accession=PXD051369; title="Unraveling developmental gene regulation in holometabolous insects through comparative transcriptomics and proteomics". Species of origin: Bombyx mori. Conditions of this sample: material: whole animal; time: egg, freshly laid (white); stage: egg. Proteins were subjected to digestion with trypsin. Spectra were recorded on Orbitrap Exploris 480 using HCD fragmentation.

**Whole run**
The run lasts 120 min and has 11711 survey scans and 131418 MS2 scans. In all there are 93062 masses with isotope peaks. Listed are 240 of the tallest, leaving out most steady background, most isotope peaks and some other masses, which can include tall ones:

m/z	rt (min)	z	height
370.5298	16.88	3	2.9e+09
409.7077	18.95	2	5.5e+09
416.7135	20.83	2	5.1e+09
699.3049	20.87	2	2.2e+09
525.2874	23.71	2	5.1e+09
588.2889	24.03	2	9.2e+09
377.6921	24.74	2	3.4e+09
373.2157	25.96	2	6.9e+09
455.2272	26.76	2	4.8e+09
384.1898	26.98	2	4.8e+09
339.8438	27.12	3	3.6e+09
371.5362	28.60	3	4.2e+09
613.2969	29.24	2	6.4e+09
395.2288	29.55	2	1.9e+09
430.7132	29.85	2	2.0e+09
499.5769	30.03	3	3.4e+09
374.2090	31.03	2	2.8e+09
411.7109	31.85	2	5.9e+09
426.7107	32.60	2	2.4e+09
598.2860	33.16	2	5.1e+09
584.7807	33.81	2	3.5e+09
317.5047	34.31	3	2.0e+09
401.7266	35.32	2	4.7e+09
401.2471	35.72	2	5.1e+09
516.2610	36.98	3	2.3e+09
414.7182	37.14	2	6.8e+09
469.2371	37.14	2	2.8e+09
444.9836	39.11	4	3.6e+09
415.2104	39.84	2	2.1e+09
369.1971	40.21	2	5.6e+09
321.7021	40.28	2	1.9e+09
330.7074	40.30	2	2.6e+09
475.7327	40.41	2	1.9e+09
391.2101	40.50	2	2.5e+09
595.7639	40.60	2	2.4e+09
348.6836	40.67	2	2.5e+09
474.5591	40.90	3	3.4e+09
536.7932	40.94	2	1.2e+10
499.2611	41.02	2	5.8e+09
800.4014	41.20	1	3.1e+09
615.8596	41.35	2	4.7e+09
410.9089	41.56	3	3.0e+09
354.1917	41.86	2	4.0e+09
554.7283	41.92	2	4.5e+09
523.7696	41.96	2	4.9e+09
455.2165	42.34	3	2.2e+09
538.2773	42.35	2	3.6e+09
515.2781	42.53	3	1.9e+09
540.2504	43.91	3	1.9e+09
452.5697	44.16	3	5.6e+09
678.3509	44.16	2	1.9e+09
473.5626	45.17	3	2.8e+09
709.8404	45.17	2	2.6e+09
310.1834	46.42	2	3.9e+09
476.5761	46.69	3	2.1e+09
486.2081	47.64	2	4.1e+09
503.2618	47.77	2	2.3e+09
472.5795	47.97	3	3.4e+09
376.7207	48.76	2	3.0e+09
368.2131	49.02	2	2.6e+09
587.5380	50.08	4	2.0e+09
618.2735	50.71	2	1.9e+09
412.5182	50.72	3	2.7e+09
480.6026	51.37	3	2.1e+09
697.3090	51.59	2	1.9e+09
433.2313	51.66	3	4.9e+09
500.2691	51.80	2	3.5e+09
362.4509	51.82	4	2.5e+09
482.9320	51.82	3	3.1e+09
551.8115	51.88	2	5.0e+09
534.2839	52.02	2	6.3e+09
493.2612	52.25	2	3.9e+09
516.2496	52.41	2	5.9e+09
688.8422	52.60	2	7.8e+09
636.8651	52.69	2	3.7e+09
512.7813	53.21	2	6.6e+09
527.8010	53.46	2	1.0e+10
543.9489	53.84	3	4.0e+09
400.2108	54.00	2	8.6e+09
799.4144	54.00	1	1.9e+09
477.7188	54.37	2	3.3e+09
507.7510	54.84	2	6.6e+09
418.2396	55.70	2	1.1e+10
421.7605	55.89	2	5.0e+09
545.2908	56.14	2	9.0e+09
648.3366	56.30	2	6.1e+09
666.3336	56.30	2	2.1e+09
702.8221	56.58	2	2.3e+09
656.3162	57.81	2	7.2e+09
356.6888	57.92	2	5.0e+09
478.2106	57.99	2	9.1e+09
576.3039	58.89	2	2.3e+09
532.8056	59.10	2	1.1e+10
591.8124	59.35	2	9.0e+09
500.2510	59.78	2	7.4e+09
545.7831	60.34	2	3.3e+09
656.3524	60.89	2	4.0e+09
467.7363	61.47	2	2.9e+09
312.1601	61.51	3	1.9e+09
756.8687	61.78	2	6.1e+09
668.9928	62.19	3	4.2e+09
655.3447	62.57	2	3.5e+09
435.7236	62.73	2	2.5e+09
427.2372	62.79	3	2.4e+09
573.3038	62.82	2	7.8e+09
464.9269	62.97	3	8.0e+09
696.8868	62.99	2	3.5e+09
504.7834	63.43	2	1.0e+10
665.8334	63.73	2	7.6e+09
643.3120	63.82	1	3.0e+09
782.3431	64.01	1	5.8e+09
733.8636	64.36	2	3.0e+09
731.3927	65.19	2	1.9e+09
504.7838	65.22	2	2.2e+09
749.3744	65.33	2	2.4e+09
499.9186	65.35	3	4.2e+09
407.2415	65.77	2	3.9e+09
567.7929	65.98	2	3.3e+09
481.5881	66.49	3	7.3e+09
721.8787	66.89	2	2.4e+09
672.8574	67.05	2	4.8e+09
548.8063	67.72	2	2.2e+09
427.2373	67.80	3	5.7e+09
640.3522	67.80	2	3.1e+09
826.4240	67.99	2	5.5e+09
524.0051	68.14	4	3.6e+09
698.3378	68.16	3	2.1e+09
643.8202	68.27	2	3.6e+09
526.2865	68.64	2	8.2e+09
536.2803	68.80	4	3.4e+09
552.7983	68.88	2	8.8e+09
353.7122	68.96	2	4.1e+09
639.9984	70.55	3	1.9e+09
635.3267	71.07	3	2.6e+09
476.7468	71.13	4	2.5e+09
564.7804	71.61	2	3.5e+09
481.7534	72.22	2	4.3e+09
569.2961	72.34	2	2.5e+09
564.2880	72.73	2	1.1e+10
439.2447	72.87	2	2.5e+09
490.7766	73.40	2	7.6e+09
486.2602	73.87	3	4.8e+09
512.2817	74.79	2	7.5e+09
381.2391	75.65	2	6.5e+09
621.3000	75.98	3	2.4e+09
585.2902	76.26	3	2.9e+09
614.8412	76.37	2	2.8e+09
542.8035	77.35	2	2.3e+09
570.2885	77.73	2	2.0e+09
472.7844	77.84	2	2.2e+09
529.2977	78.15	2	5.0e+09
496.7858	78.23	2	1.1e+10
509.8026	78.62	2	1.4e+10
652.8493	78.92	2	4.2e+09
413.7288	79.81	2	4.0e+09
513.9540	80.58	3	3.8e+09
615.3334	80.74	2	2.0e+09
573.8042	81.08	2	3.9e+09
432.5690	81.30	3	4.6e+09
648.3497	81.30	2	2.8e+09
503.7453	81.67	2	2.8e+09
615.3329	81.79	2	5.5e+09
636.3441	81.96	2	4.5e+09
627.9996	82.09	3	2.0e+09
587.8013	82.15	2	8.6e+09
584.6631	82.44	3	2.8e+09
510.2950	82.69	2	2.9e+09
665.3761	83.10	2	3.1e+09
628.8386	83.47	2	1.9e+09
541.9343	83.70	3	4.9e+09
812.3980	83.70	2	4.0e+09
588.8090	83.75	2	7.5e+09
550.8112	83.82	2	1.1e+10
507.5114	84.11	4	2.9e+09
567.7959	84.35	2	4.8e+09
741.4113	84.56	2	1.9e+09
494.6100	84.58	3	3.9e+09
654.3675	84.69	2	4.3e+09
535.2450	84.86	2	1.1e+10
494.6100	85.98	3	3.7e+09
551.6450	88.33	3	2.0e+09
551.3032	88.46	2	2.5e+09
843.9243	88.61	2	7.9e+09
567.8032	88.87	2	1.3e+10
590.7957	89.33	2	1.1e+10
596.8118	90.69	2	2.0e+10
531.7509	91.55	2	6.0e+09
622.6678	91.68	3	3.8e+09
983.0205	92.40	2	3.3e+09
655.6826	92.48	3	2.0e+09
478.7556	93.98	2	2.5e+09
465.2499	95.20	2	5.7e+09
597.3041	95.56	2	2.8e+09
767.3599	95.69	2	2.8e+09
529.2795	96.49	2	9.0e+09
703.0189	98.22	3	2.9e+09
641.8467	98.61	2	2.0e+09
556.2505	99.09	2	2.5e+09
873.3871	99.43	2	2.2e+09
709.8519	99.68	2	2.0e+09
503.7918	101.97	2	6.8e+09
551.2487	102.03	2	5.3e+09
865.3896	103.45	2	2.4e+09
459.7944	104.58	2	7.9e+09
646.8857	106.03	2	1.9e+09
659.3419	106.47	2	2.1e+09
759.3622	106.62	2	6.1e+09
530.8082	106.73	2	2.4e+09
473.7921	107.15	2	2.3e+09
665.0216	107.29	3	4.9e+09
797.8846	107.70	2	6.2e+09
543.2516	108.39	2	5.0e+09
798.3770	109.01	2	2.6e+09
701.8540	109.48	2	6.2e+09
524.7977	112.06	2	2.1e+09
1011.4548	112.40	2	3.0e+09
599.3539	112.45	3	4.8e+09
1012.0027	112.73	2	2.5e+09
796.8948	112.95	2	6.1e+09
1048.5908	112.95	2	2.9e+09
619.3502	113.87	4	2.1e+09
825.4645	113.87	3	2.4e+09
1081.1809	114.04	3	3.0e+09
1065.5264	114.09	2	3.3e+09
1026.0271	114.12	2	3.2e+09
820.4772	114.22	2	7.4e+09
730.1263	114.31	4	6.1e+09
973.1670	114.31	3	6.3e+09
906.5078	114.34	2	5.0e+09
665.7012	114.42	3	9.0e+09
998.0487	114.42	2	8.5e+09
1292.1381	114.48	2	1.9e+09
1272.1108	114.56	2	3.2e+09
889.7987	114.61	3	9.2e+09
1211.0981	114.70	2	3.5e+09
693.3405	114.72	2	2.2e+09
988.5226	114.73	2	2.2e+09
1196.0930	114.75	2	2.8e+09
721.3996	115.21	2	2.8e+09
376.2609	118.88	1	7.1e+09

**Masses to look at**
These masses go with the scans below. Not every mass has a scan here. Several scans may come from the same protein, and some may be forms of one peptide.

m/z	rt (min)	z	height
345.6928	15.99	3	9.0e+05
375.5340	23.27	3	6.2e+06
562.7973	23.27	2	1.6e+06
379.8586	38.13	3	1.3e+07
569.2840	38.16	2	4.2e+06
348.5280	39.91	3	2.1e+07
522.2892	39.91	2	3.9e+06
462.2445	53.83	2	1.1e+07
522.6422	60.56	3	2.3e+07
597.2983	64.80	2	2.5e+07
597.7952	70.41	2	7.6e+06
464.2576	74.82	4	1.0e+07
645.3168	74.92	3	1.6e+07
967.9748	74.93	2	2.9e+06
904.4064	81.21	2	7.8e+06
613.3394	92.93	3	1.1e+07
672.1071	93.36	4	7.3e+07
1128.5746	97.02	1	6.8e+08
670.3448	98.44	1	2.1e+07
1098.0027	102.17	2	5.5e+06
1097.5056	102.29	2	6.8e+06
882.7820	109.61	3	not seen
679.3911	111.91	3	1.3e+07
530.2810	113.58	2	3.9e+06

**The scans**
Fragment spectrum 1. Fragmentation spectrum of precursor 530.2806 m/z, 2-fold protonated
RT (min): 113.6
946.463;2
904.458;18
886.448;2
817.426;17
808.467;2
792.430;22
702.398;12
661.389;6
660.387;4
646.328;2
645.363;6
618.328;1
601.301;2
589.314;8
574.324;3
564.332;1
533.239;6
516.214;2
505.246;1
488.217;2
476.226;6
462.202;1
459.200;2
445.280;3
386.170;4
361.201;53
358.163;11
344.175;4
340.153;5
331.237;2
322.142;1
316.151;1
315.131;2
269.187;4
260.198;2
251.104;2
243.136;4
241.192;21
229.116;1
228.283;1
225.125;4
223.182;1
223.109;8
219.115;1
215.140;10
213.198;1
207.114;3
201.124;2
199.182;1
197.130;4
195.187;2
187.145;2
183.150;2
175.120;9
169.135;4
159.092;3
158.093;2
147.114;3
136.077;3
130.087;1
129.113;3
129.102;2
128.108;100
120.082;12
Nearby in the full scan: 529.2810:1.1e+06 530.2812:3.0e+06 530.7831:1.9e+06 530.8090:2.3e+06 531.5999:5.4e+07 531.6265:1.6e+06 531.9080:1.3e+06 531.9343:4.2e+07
Top hit: (ac)-LSDLLDWR, 85%; alternatively something unlisted, 15%
From: Glycogen [starch] synthase (A0A8R2R433)
What each peak is:
m/z 175.12: y1 +R
m/z 361.20: y2 +W
m/z 476.23: y3 +D
m/z 589.31: y4 +L
m/z 702.40: y5 +L
m/z 817.43: y6 +D
m/z 904.46: y7 +S
m/z 243.14: b2 +(ac)-LS
m/z 358.16: b3 +D
m/z 158.09: y1-NH3
m/z 344.18: y2-NH3
m/z 459.20: y3-NH3
m/z 886.45: y7-H2O
m/z 225.13: b2-H2O
m/z 340.15: b3-H2O
m/z 128.11: a1
m/z 215.14: a2
m/z 316.15: int(SDL)
m/z 129.11: imm. R
m/z 159.09: imm. W

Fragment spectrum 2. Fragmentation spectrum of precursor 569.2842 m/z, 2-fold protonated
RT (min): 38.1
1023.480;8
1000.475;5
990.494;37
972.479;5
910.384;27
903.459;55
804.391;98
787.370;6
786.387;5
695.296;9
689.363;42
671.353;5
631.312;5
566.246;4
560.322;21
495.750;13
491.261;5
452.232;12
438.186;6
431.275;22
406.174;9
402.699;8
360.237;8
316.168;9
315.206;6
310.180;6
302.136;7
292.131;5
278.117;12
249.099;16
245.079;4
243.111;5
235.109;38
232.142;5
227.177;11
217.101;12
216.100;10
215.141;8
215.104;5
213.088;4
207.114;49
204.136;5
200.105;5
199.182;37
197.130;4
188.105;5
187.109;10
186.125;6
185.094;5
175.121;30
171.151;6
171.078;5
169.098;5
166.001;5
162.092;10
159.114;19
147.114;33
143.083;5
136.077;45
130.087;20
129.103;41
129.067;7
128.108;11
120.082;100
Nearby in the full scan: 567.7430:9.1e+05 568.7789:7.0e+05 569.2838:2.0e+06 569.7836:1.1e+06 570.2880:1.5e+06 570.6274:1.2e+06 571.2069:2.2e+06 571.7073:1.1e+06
Top hit: FSVDEEAGKR, 99%
From: Glycogen [starch] synthase (A0A8R2R433)
What each peak is:
m/z 175.12: y1 +R
m/z 360.24: y3 +GK
m/z 431.28: y4 +A
m/z 560.32: y5 +E
m/z 689.36: y6 +E
m/z 804.39: y7 +D
m/z 402.70: y7 2+
m/z 903.46: y8 +V
m/z 452.23: y8 2+
m/z 990.49: y9 +S
m/z 495.75: y9 2+
m/z 235.11: b2 +FS
m/z 671.35: y6-H2O
m/z 786.39: y7-H2O
m/z 787.37: y7-NH3
m/z 972.48: y9-H2O
m/z 217.10: b2-H2O
m/z 316.17: b3-H2O
m/z 207.11: a2
m/z 129.07: int(AG)
m/z 159.11: int(SV-CO)
m/z 169.10: int(SV-H2O)
m/z 186.13: int(GK)
m/z 187.11: int(SV)
m/z 215.10: int(VD)
m/z 245.08: int(DE)
m/z 302.14: int(SVD)
m/z 120.08: imm. F

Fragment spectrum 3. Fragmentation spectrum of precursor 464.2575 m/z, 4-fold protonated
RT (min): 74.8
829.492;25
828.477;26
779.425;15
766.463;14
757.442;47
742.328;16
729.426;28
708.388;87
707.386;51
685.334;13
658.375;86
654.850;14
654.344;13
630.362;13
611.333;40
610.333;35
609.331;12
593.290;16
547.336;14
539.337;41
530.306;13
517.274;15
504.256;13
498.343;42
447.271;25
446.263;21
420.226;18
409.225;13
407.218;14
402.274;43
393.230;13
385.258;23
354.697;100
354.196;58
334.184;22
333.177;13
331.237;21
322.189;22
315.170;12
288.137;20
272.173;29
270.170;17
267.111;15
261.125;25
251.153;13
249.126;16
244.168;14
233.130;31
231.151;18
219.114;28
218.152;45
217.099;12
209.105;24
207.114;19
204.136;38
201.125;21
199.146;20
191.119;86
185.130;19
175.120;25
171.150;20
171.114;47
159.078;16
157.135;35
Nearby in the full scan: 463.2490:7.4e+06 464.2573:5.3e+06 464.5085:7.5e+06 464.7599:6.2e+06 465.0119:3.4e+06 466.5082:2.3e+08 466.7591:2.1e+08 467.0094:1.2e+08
Top hit: KFSALHEFQNLHALAK, 90%
From: Glycogen [starch] synthase (A0A8R2R433)
What each peak is:
m/z 218.15: y2 +AK
m/z 331.24: y3 +L
m/z 402.27: y4 +A
m/z 539.34: y5 +H
m/z 270.17: y5 2+
m/z 766.46: y7 +NL
m/z 654.34: y11 2+
m/z 407.22: b7 2+
m/z 201.13: y2-NH3
m/z 530.31: b5-NH3
m/z 334.18: b6-NH3 2+
m/z 593.29: b10-NH3 2+
m/z 654.85: y11 2+ iso1
Another precursor seems to contribute: VAVC(cam)ILPR, charge 2, m/z 464.28; its peaks: b2 171.11, y1 175.12, y2 272.17, y3 385.26, y4 498.34, y5 658.38, y6 757.44, y7 828.48

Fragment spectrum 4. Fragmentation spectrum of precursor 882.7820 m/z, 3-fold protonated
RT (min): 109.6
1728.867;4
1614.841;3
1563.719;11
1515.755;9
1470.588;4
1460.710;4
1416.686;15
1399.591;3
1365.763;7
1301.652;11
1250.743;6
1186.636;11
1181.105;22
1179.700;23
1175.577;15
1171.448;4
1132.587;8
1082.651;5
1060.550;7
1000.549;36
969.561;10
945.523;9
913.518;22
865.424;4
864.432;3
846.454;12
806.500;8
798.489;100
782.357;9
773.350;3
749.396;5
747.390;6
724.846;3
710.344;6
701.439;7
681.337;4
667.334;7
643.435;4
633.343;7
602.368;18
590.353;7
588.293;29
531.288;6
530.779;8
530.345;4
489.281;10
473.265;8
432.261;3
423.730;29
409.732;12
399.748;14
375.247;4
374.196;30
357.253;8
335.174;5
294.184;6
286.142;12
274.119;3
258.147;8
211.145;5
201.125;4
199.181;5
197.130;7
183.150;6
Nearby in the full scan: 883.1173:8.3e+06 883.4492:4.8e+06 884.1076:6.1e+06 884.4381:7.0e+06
Top hit: DGLPPVTTHNVVDDWSDPVLNSIR, 99%
From: Glycogen [starch] synthase (A0A8R2R433)
What each peak is:
m/z 489.28: y4
m/z 602.37: y5 +L
m/z 701.44: y6 +V
m/z 798.49: y7 +P
m/z 399.75: y7 2+
m/z 913.52: y8 +D
m/z 1000.55: y9 +S
m/z 1186.64: y10 +W
m/z 1301.65: y11 +D
m/z 1416.69: y12 +D
m/z 1515.76: y13 +V
m/z 1728.87: y15 +NV
m/z 1132.59: y20 2+
m/z 1181.11: y21 2+ +P
m/z 286.14: b3 +DGL
m/z 1460.71: b14
m/z 258.15: a3
m/z 183.15: int(LP-CO)
m/z 197.13: int(PV)
m/z 201.13: int(VT)
m/z 211.15: int(LP)
m/z 274.12: int(WS)
m/z 294.18: int(PPV)
m/z 633.34: int(PPVTTH)

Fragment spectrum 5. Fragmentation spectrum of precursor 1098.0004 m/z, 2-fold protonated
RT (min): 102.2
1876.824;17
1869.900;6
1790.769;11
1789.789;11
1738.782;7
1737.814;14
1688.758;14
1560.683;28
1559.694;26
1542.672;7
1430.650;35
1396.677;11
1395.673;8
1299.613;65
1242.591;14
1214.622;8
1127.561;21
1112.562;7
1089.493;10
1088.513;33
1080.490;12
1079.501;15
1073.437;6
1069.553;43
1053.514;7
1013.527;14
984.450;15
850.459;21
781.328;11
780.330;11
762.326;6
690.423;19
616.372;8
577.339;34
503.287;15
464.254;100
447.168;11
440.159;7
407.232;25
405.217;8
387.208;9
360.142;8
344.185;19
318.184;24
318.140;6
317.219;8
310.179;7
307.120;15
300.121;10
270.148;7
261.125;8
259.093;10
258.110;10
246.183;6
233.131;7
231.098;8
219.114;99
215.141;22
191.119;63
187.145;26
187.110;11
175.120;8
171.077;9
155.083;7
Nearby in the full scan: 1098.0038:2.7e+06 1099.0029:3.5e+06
Top hit: AFVSTEEMGDNYC(cam)LLGPYK at M+1, 99%
From: Glycogen [starch] synthase (A0A8R2R433)
What each peak is:
m/z 310.18: y2 +YK
m/z 407.23: y3 +P
m/z 464.25: y4 +G
m/z 577.34: y5 +L
m/z 690.42: y6 +L
m/z 850.46: y7 +C(cam)
m/z 1013.53: y8 +Y
m/z 1127.56: y9 +N
m/z 1242.59: y10 +D
m/z 1299.61: y11 +G
m/z 1430.65: y12 +M
m/z 1559.69: y13 +E
m/z 1789.79: y15 +TE
m/z 1876.82: y16 +S
m/z 219.11: b2 +AF
m/z 318.18: b3 +V
m/z 405.22: b4 +S
m/z 1542.67: y13-NH3
m/z 387.21: b4-H2O
m/z 191.12: a2
m/z 155.08: int(GP)
m/z 187.11: int(VS)
m/z 231.10: int(TE)
m/z 233.13: int(PY-CO)
m/z 259.09: int(EE)
m/z 261.13: int(PY)
m/z 360.14: int(TEE)

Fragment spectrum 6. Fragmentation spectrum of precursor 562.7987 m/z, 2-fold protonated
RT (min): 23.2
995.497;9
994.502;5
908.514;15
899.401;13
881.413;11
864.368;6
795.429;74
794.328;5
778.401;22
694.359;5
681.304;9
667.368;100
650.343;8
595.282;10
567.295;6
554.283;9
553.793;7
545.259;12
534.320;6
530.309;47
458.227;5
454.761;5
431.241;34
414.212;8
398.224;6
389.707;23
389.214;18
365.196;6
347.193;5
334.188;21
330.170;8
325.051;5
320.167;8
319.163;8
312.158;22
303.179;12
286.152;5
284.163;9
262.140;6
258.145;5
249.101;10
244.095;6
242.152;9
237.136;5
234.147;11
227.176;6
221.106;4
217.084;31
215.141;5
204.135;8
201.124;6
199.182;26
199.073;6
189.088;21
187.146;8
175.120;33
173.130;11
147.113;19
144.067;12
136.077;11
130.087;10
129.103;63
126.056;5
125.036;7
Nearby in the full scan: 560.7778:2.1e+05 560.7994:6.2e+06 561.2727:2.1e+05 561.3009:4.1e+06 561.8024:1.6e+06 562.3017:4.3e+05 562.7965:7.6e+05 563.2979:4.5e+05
Top hit: DTIQHVQQR, 99%
From: Glycogen [starch] synthase (A0A8R2R433)
What each peak is:
m/z 175.12: y1 +R
m/z 303.18: y2 +Q
m/z 431.24: y3 +Q
m/z 530.31: y4 +V
m/z 667.37: y5 +H
m/z 334.19: y5 2+
m/z 795.43: y6 +Q
m/z 908.51: y7 +I
m/z 454.76: y7 2+
m/z 217.08: b2 +DT
m/z 330.17: b3 +I
m/z 458.23: b4 +Q
m/z 595.28: b5 +H
m/z 694.36: b6 +V
m/z 286.15: y2-NH3
m/z 414.21: y3-NH3
m/z 650.34: y5-NH3
m/z 778.40: y6-NH3
m/z 389.71: y6-NH3 2+
m/z 199.07: b2-H2O
m/z 312.16: b3-H2O
m/z 189.09: a2
m/z 567.30: a5
m/z 553.79: p-H2O 2+
m/z 554.28: p-NH3 2+
m/z 187.15: int(TI-CO)
m/z 215.14: int(TI)
m/z 237.14: int(HV)
m/z 242.15: int(IQ)
m/z 365.20: int(QHV)

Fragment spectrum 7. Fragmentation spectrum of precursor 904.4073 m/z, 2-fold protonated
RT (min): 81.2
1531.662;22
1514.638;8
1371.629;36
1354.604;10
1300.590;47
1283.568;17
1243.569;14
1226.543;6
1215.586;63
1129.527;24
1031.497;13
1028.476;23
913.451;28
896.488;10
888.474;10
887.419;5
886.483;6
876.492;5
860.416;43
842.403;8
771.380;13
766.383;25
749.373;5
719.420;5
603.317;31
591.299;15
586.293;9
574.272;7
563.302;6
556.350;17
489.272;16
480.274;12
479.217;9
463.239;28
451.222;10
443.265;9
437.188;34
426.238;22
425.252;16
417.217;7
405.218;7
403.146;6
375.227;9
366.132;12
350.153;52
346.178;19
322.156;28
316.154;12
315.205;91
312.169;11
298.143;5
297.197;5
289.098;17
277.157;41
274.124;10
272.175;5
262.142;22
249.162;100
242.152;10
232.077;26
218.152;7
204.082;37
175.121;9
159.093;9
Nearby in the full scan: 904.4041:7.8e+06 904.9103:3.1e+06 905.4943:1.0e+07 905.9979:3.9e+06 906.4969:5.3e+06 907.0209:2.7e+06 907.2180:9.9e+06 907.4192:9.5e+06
Top hit: YLC(cam)AGNTDFYNNLDK, 99%
From: Glycogen [starch] synthase (A0A8R2R433)
What each peak is:
m/z 262.14: y2 +DK
m/z 375.23: y3 +L
m/z 489.27: y4 +N
m/z 603.32: y5 +N
m/z 766.38: y6 +Y
m/z 913.45: y7 +F
m/z 1028.48: y8 +D
m/z 1129.53: y9 +T
m/z 1243.57: y10 +N
m/z 1300.59: y11 +G
m/z 1371.63: y12 +A
m/z 1531.66: y13 +C(cam)
m/z 277.16: b2 +YL
m/z 437.19: b3 +C(cam)
m/z 586.29: y5-NH3
m/z 1226.54: y10-NH3
m/z 1283.57: y11-NH3
m/z 1354.60: y12-NH3
m/z 1514.64: y13-NH3
m/z 249.16: a2
m/z 204.08: int(C(cam)A-CO)
m/z 232.08: int(C(cam)A)
m/z 274.12: int(LC(cam))
m/z 289.10: int(C(cam)AG)
m/z 403.15: int(C(cam)AGN)

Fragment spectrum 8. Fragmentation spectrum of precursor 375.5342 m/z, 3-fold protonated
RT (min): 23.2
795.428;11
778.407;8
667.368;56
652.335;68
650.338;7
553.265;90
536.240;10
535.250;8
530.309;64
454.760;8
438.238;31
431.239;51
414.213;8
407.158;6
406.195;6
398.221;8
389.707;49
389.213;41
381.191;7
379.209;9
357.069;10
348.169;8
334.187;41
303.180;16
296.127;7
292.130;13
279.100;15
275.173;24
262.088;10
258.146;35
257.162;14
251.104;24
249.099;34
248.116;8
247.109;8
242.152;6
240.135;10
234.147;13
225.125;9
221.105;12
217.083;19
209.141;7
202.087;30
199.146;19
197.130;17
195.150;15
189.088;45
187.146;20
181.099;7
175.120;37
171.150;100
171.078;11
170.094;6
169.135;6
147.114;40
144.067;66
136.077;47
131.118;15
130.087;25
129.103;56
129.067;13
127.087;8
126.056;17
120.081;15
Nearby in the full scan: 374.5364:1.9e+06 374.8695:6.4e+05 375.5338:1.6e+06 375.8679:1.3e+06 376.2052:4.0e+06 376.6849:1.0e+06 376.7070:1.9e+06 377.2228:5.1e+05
The same neutral mass as scan 6, in a different charge state and at about the same time. Shared peaks include scan 6's y1, y2, y3, y4, y5, y5 2+, y6 and y7 2+.
Top hit: DTIQHVQQR, 99%
From: Glycogen [starch] synthase (A0A8R2R433)
What each peak is:
m/z 175.12: y1 +R
m/z 303.18: y2 +Q
m/z 431.24: y3 +Q
m/z 530.31: y4 +V
m/z 667.37: y5 +H
m/z 334.19: y5 2+
m/z 795.43: y6 +Q
m/z 398.22: y6 2+
m/z 454.76: y7 2+ +I
m/z 217.08: b2 +DT
m/z 414.21: y3-NH3
m/z 650.34: y5-NH3
m/z 778.41: y6-NH3
m/z 389.71: y6-NH3 2+
m/z 189.09: a2
m/z 379.21: int(IQH)

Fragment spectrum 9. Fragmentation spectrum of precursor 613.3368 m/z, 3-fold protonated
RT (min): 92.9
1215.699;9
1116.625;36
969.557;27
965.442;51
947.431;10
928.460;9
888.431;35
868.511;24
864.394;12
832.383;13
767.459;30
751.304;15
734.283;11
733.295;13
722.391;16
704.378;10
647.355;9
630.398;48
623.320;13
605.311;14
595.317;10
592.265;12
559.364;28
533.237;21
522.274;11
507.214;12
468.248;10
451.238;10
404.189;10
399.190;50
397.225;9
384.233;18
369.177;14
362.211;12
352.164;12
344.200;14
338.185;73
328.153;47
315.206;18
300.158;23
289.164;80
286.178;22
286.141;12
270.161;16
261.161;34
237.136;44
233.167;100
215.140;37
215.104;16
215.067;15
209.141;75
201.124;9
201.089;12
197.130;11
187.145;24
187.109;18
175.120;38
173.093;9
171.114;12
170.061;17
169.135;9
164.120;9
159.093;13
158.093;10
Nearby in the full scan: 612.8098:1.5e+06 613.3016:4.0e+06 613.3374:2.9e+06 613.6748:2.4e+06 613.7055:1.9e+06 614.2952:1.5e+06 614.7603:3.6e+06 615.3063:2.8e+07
Top hit: HVDVATVFTTHATLLGR, 99%
From: Glycogen [starch] synthase (A0A8R2R433)
What each peak is:
m/z 175.12: y1 +R
m/z 559.36: y5
m/z 630.40: y6 +A
m/z 767.46: y7 +H
m/z 384.23: y7 2+
m/z 868.51: y8 +T
m/z 969.56: y9 +T
m/z 1116.63: y10 +F
m/z 1215.70: y11 +V
m/z 237.14: b2 +HV
m/z 352.16: b3 +D
m/z 451.24: b4 +V
m/z 522.27: b5 +A
m/z 623.32: b6 +T
m/z 722.39: b7 +V
m/z 158.09: y1-NH3
m/z 605.31: b6-H2O
m/z 704.38: b7-H2O
m/z 209.14: a2
m/z 286.14: int(DVA)
m/z 286.18: int(ATL)

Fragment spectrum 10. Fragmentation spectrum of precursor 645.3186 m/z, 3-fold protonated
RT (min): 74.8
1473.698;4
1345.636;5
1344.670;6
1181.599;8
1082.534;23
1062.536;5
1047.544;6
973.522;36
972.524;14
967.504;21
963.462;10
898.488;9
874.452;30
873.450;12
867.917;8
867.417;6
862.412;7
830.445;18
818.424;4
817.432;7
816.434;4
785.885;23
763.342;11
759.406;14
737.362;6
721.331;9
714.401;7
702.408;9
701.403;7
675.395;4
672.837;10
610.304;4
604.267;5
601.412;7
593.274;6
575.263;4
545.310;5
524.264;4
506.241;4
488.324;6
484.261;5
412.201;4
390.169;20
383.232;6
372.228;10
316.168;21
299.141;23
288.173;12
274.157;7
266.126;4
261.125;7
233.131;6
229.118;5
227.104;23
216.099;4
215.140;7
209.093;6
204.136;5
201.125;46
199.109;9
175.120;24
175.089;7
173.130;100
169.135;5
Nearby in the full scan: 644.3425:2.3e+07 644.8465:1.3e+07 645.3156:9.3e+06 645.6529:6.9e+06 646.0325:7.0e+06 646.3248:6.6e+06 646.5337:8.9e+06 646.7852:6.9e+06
Top hit: TVYPEYVDHADVQLER, 99%
From: Glycogen [starch] synthase (A0A8R2R433)
What each peak is:
m/z 175.12: y1 +R
m/z 545.31: y4 +QLE
m/z 759.41: y6 +DV
m/z 830.45: y7 +A
m/z 967.50: y8 +H
m/z 484.26: y8 2+
m/z 1082.53: y9 +D
m/z 1181.60: y10 +V
m/z 1344.67: y11 +Y
m/z 672.84: y11 2+
m/z 1473.70: y12 +E
m/z 737.36: y12 2+
m/z 785.89: y13 2+ +P
m/z 867.42: y14 2+ +Y
m/z 201.13: b2 +TV
m/z 173.13: a2
m/z 199.11: int(PE-CO)
m/z 209.09: int(PE-H2O)
m/z 227.10: int(PE)
m/z 233.13: int(YP-CO)
m/z 261.13: int(YP)
m/z 390.17: int(YPE)
m/z 604.27: int(PEYVD)
m/z 867.92: y14 2+ iso1

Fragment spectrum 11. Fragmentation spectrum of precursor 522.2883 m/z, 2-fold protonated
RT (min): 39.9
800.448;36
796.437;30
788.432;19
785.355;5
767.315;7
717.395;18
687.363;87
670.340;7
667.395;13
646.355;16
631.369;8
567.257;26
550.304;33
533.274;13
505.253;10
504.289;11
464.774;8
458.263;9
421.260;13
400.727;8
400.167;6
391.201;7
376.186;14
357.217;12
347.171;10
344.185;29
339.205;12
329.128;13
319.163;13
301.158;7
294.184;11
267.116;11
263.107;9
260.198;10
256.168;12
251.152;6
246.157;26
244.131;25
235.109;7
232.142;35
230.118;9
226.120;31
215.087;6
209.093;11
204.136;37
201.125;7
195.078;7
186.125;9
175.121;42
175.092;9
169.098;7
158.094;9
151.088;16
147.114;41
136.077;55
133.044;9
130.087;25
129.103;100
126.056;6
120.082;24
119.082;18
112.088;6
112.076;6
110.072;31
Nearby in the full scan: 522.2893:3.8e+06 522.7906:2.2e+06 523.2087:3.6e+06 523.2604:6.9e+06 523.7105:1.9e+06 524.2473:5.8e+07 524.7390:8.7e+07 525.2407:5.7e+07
Top hit: DKIHEFVR, 99%
From: Glycogen [starch] synthase (A0A8R2R433)
What each peak is:
m/z 175.12: y1 +R
m/z 421.26: y3 +FV
m/z 550.30: y4 +E
m/z 687.36: y5 +H
m/z 344.19: y5 2+
m/z 800.45: y6 +I
m/z 400.73: y6 2+
m/z 464.77: y7 2+ +K
m/z 244.13: b2 +DK
m/z 357.22: b3 +I
m/z 158.09: y1-NH3
m/z 533.27: y4-NH3
m/z 670.34: y5-NH3
m/z 226.12: b2-H2O
m/z 339.21: b3-H2O
m/z 110.07: imm. H
m/z 112.09: imm. R-NH3
m/z 120.08: imm. F

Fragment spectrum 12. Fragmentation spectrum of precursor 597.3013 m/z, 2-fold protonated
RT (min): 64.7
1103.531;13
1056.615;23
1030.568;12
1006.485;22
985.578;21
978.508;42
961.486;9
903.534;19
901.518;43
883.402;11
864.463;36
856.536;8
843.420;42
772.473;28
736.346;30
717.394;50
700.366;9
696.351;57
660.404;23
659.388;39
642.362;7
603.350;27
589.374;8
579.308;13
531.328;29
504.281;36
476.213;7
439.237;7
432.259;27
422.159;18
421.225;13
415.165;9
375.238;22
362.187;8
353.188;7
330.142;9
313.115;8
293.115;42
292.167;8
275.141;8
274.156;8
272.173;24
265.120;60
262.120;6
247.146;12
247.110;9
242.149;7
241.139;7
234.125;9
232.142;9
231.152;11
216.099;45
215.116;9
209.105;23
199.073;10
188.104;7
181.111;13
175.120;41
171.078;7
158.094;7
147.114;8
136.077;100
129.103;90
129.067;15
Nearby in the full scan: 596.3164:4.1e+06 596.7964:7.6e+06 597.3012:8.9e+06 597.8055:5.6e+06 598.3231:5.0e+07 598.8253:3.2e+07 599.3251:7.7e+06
Top hit: TNNFNVESLR, 99%
From: Glycogen [starch] synthase (A0A8R2R433)
What each peak is:
m/z 175.12: y1 +R
m/z 375.24: y3 +SL
m/z 504.28: y4 +E
m/z 603.35: y5 +V
m/z 717.39: y6 +N
m/z 864.46: y7 +F
m/z 978.51: y8 +N
m/z 216.10: b2 +TN
m/z 330.14: b3 +N
m/z 158.09: y1-NH3
m/z 700.37: y6-NH3
m/z 961.49: y8-NH3
m/z 199.07: b2-NH3
m/z 313.12: b3-NH3
m/z 188.10: a2
Another precursor seems to contribute: YEELQVTVGR, charge 2, m/z 597.32; its peaks: y2 232.14, b2 293.12, b3 422.16, y4 432.26, y5 531.33, y6 659.39, y7 772.47, y8 901.52

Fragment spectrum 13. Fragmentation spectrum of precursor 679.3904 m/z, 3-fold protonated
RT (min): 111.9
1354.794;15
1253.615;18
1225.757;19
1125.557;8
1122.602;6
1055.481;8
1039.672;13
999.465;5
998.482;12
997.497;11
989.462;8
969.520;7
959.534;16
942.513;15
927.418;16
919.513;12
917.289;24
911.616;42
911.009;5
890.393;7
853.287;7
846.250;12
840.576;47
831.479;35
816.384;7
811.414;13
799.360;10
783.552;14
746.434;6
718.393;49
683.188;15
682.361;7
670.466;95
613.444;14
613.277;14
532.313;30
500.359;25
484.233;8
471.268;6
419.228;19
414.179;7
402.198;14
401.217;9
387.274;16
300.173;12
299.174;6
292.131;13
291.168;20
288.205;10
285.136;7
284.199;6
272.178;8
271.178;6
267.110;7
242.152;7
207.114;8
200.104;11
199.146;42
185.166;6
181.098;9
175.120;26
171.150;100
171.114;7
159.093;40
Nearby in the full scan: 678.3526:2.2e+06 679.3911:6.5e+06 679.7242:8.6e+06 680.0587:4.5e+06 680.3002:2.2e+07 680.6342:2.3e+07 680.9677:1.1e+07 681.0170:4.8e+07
Top hit: VVAQFHEWQAGIGLIVLR, 99%
From: Glycogen [starch] synthase (A0A8R2R433)
What each peak is:
m/z 175.12: y1 +R
m/z 288.21: y2 +L
m/z 387.27: y3 +V
m/z 500.36: y4 +I
m/z 613.44: y5 +L
m/z 670.47: y6 +G
m/z 783.55: y7 +I
m/z 840.58: y8 +G
m/z 911.62: y9 +A
m/z 1039.67: y10 +Q
m/z 1225.76: y11 +W
m/z 1354.79: y12 +E
m/z 746.43: y13 2+ +H
m/z 919.51: y16 2+ +AQF
m/z 199.15: b2 +VV
m/z 811.41: b7
m/z 997.50: b8 +W
m/z 1125.56: b9 +Q
m/z 1253.62: b11 +AG
m/z 271.18: y2-NH3
m/z 911.01: y16-NH3 2+
m/z 171.15: a2
m/z 171.11: int(VA)
m/z 200.10: int(AQ)
m/z 242.15: int(AGI)
m/z 267.11: int(HE)
m/z 284.20: int(IGL)
m/z 285.14: int(FH)
m/z 299.17: int(VAQ)
m/z 414.18: int(FHE)
m/z 484.23: int(AQFH)
m/z 159.09: imm. W

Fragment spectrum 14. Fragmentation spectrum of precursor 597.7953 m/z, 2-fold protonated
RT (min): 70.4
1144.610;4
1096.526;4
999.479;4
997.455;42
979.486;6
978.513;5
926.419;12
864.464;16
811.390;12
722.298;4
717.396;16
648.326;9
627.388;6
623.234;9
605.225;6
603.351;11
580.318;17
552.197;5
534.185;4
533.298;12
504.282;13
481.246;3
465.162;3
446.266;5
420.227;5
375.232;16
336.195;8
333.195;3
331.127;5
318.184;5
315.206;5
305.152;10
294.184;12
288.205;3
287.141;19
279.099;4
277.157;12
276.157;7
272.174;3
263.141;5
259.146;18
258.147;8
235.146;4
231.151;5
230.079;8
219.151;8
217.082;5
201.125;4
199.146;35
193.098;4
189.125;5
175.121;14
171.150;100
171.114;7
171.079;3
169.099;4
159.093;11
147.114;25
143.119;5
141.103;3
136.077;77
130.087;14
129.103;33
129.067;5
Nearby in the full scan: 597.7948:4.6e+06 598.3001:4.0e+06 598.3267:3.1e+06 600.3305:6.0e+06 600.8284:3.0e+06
Compared with scan 12, the neutral mass is about 0.99 Da heavier. The peaks in common include that scan's y1, y4, y5, y6, y7 and y8. Shifted by that mass: that scan's b2 to 217.08, b3 to 331.13.
Top hit: TN(deam)NFNVESLR, 85%; alternatively something unlisted, 15%
From: Glycogen [starch] synthase (A0A8R2R433)
What each peak is:
m/z 175.12: y1 +R
m/z 288.21: y2 +L
m/z 504.28: y4 +ES
m/z 603.35: y5 +V
m/z 717.40: y6 +N
m/z 864.46: y7 +F
m/z 978.51: y8 +N
m/z 217.08: b2 +TN(deam)
m/z 331.13: b3 +N
m/z 481.25: y8-NH3 2+

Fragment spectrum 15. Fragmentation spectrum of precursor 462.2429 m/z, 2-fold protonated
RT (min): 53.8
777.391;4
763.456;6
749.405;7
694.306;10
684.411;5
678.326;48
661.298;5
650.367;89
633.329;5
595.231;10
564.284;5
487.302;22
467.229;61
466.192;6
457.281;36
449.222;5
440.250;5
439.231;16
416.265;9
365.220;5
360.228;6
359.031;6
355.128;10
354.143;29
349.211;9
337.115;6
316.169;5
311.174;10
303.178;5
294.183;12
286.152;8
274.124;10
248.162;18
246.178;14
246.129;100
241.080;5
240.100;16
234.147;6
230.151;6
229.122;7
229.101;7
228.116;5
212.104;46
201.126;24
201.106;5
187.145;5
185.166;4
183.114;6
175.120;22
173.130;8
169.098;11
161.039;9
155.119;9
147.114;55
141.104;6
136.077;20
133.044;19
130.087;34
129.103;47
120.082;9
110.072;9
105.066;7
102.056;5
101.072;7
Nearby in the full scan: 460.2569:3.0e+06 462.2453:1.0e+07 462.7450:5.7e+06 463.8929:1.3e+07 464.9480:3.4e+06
Top hit: C(cam)IYALQR, 99%
From: Glycogen [starch] synthase (A0A8R2R433)
What each peak is:
m/z 175.12: y1 +R
m/z 303.18: y2 +Q
m/z 416.27: y3 +L
m/z 487.30: y4 +A
m/z 650.37: y5 +Y
m/z 763.46: y6 +I
m/z 274.12: b2 +C(cam)I
m/z 286.15: y2-NH3
m/z 133.04: a1
m/z 246.13: a2
m/z 101.07: imm. Q
m/z 136.08: imm. Y

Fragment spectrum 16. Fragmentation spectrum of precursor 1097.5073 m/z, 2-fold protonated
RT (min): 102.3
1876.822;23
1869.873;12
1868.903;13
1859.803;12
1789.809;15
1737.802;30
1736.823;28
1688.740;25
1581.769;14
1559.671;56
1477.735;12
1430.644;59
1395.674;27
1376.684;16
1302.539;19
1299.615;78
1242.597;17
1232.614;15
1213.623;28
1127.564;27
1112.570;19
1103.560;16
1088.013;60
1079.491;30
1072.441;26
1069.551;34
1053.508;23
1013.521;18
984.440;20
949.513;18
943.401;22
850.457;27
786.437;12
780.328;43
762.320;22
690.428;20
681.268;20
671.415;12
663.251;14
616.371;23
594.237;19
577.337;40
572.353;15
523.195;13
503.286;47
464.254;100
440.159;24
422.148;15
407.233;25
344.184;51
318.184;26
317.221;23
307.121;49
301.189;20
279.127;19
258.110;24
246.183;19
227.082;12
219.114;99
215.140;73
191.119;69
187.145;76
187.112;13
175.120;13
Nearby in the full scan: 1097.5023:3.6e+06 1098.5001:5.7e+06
Top hit: AFVSTEEMGDNYC(cam)LLGPYK, 90%
From: Glycogen [starch] synthase (A0A8R2R433)
What each peak is:
m/z 407.23: y3 +PYK
m/z 464.25: y4 +G
m/z 577.34: y5 +L
m/z 690.43: y6 +L
m/z 850.46: y7 +C(cam)
m/z 1013.52: y8 +Y
m/z 1127.56: y9 +N
m/z 1242.60: y10 +D
m/z 1299.62: y11 +G
m/z 1430.64: y12 +M
m/z 1688.74: y14 +EE
m/z 1876.82: y16 +ST
m/z 219.11: b2 +AF
m/z 318.18: b3 +V
m/z 1859.80: y16-NH3
m/z 191.12: a2

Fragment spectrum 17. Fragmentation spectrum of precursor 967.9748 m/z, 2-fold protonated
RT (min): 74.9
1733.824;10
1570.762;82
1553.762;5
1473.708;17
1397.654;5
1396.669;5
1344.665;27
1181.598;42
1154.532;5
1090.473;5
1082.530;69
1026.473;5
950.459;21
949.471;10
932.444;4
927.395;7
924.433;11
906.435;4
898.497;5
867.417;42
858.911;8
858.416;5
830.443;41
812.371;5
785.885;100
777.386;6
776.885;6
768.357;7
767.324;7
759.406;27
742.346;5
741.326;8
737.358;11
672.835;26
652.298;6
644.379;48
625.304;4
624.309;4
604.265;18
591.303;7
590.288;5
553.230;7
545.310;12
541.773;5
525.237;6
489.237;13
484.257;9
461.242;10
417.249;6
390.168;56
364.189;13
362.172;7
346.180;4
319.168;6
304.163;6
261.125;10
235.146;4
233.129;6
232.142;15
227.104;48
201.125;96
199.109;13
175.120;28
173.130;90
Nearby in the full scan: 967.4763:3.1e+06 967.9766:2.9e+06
Top hit: TVYPEYVDHADVQLER at M+1, 99%
From: Glycogen [starch] synthase (A0A8R2R433)
What each peak is:
m/z 175.12: y1 +R
m/z 304.16: y2 +E
m/z 417.25: y3 +L
m/z 545.31: y4 +Q
m/z 644.38: y5 +V
m/z 759.41: y6 +D
m/z 830.44: y7 +A
m/z 484.26: y8 2+ +H
m/z 1082.53: y9 +D
m/z 541.77: y9 2+
m/z 1181.60: y10 +V
m/z 591.30: y10 2+
m/z 1344.67: y11 +Y
m/z 672.84: y11 2+
m/z 1473.71: y12 +E
m/z 737.36: y12 2+
m/z 1570.76: y13 +P
m/z 785.89: y13 2+
m/z 1733.82: y14 +Y
m/z 867.42: y14 2+
m/z 201.13: b2 +TV
m/z 364.19: b3 +Y
m/z 461.24: b4 +P
m/z 590.29: b5 +E
m/z 776.89: y13-H2O 2+
m/z 858.42: y14-H2O 2+
m/z 858.91: y14-NH3 2+
m/z 346.18: b3-H2O
m/z 173.13: a2
m/z 199.11: int(PE-CO)
m/z 227.10: int(PE)
m/z 233.13: int(YP-CO)
m/z 261.13: int(YP)
m/z 390.17: int(YPE)
m/z 489.24: int(VYPE)
m/z 553.23: int(YPEY)
m/z 604.27: int(PEYVD)
m/z 741.33: int(PEYVDH)
m/z 777.39: y13-H2O 2+ iso1

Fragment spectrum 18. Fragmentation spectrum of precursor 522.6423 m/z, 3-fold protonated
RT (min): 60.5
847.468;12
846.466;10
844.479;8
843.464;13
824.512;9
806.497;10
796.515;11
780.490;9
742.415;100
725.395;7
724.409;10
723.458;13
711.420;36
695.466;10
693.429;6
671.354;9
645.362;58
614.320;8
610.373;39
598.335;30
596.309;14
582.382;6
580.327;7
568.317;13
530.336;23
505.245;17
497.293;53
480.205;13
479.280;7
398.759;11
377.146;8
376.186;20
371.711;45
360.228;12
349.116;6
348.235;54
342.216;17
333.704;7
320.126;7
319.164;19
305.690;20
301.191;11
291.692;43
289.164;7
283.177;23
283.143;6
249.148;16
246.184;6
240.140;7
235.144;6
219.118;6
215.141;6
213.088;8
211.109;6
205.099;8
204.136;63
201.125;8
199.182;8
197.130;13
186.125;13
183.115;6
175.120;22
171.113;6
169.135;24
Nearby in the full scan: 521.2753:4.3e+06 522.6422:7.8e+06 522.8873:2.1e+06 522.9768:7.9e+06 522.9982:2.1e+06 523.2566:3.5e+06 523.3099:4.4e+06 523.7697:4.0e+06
Top hit: RKPDIITPN(deam)GLNVK, 99%
From: Glycogen [starch] synthase (A0A8R2R433)
What each peak is:
m/z 246.18: y2 +VK
m/z 360.23: y3 +N
m/z 530.34: y5 +GL
m/z 645.36: y6 +N(deam)
m/z 742.42: y7 +P
m/z 371.71: y7 2+
m/z 843.46: y8 +T
m/z 497.29: b4
m/z 249.15: b4 2+
m/z 610.37: b5 +I
m/z 305.69: b5 2+
m/z 723.46: b6 +I
m/z 824.51: b7 +T
m/z 342.22: y3-H2O
m/z 725.40: y7-NH3
m/z 479.28: b4-H2O
m/z 240.14: b4-H2O 2+
m/z 806.50: b7-H2O
m/z 695.47: a6
m/z 796.52: a7
m/z 596.31: int(PN(deam)GLNV)

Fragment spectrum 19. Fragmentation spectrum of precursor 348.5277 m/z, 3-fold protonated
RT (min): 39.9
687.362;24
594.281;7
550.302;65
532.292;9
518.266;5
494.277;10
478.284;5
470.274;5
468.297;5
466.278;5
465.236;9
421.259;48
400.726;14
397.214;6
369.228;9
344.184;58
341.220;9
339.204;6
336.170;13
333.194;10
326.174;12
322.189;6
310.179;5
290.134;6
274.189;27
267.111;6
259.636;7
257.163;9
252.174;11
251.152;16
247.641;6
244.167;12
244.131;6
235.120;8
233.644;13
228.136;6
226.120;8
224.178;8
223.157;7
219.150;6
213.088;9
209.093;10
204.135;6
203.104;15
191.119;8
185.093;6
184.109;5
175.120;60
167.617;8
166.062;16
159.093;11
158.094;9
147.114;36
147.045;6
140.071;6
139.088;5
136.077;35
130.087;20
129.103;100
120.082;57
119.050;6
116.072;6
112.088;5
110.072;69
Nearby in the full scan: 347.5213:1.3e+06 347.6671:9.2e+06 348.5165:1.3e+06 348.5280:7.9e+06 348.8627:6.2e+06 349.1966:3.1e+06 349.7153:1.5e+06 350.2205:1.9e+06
The same neutral mass as scan 11, at another charge and at about the same time. Recurring here: scan 11's b2, y1, y3, y4, y5, y5 2+ and y6 2+.
Top hit: DKIHEFVR, 99%
From: Glycogen [starch] synthase (A0A8R2R433)
What each peak is:
m/z 175.12: y1 +R
m/z 274.19: y2 +V
m/z 421.26: y3 +F
m/z 550.30: y4 +E
m/z 687.36: y5 +H
m/z 344.18: y5 2+
m/z 400.73: y6 2+ +I
m/z 244.13: b2 +DK
m/z 494.28: b4 +IH
m/z 247.64: b4 2+
m/z 158.09: y1-NH3
m/z 257.16: y2-NH3
m/z 532.29: y4-H2O
m/z 226.12: b2-H2O
m/z 339.20: b3-H2O
m/z 466.28: a4
m/z 223.16: int(IH-CO)
m/z 251.15: int(IH)
m/z 267.11: int(HE)
m/z 110.07: imm. H
m/z 112.09: imm. R-NH3
m/z 120.08: imm. F

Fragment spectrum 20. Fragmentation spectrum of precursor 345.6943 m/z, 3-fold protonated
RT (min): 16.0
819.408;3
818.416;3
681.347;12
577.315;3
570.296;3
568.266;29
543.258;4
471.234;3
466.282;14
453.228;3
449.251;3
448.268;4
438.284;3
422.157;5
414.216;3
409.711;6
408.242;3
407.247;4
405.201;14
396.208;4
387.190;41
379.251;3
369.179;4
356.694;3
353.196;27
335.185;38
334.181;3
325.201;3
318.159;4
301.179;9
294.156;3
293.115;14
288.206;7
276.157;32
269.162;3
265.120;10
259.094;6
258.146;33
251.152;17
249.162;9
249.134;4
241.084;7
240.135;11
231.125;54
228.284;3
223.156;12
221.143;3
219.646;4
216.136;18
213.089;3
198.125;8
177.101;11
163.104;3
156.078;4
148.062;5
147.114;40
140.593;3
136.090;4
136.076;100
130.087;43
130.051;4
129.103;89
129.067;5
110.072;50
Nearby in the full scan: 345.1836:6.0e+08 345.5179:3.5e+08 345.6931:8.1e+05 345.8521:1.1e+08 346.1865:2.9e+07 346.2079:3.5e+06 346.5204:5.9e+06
Top hit: none found

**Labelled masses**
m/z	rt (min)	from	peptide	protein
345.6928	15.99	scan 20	unknown	-
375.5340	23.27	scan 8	DTIQHVQQR	Glycogen [starch] synthase (A0A8R2R433)
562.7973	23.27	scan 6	DTIQHVQQR	Glycogen [starch] synthase (A0A8R2R433)
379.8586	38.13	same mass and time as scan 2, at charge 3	FSVDEEAGKR	Glycogen [starch] synthase (A0A8R2R433)
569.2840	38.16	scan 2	FSVDEEAGKR	Glycogen [starch] synthase (A0A8R2R433)
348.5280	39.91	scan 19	DKIHEFVR	Glycogen [starch] synthase (A0A8R2R433)
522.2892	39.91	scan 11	DKIHEFVR	Glycogen [starch] synthase (A0A8R2R433)
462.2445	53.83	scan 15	C(cam)IYALQR	Glycogen [starch] synthase (A0A8R2R433)
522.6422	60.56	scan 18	RKPDIITPN(deam)GLNVK	Glycogen [starch] synthase (A0A8R2R433)
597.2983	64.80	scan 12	TNNFNVESLR	Glycogen [starch] synthase (A0A8R2R433)
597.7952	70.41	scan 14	TN(deam)NFNVESLR	Glycogen [starch] synthase (A0A8R2R433)
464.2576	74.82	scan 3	KFSALHEFQNLHALAK	Glycogen [starch] synthase (A0A8R2R433)
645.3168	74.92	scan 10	TVYPEYVDHADVQLER	Glycogen [starch] synthase (A0A8R2R433)
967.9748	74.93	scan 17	TVYPEYVDHADVQLER at M+1	Glycogen [starch] synthase (A0A8R2R433)
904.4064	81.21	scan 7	YLC(cam)AGNTDFYNNLDK	Glycogen [starch] synthase (A0A8R2R433)
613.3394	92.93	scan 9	HVDVATVFTTHATLLGR	Glycogen [starch] synthase (A0A8R2R433)
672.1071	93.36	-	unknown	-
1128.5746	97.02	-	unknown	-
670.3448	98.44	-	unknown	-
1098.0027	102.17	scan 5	AFVSTEEMGDNYC(cam)LLGPYK at M+1	Glycogen [starch] synthase (A0A8R2R433)
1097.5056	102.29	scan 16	AFVSTEEMGDNYC(cam)LLGPYK	Glycogen [starch] synthase (A0A8R2R433)
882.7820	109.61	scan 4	DGLPPVTTHNVVDDWSDPVLNSIR	Glycogen [starch] synthase (A0A8R2R433)
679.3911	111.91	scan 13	VVAQFHEWQAGIGLIVLR	Glycogen [starch] synthase (A0A8R2R433)
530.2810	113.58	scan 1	(ac)-LSDLLDWR	Glycogen [starch] synthase (A0A8R2R433)

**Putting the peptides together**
- Scans 1, 2, 3, 4, 5, 6, 7, 8, 9, 10, 11, 12, 13, 14, 15, 16, 17, 18 and 19: 14 peptides of Glycogen [starch] synthase (A0A8R2R433). These scans cover residues 58-76, 187-204, 207-248, 284-321, 384-393, 403-411, 443-473, 604-611 and 627-642 of its 732 residues.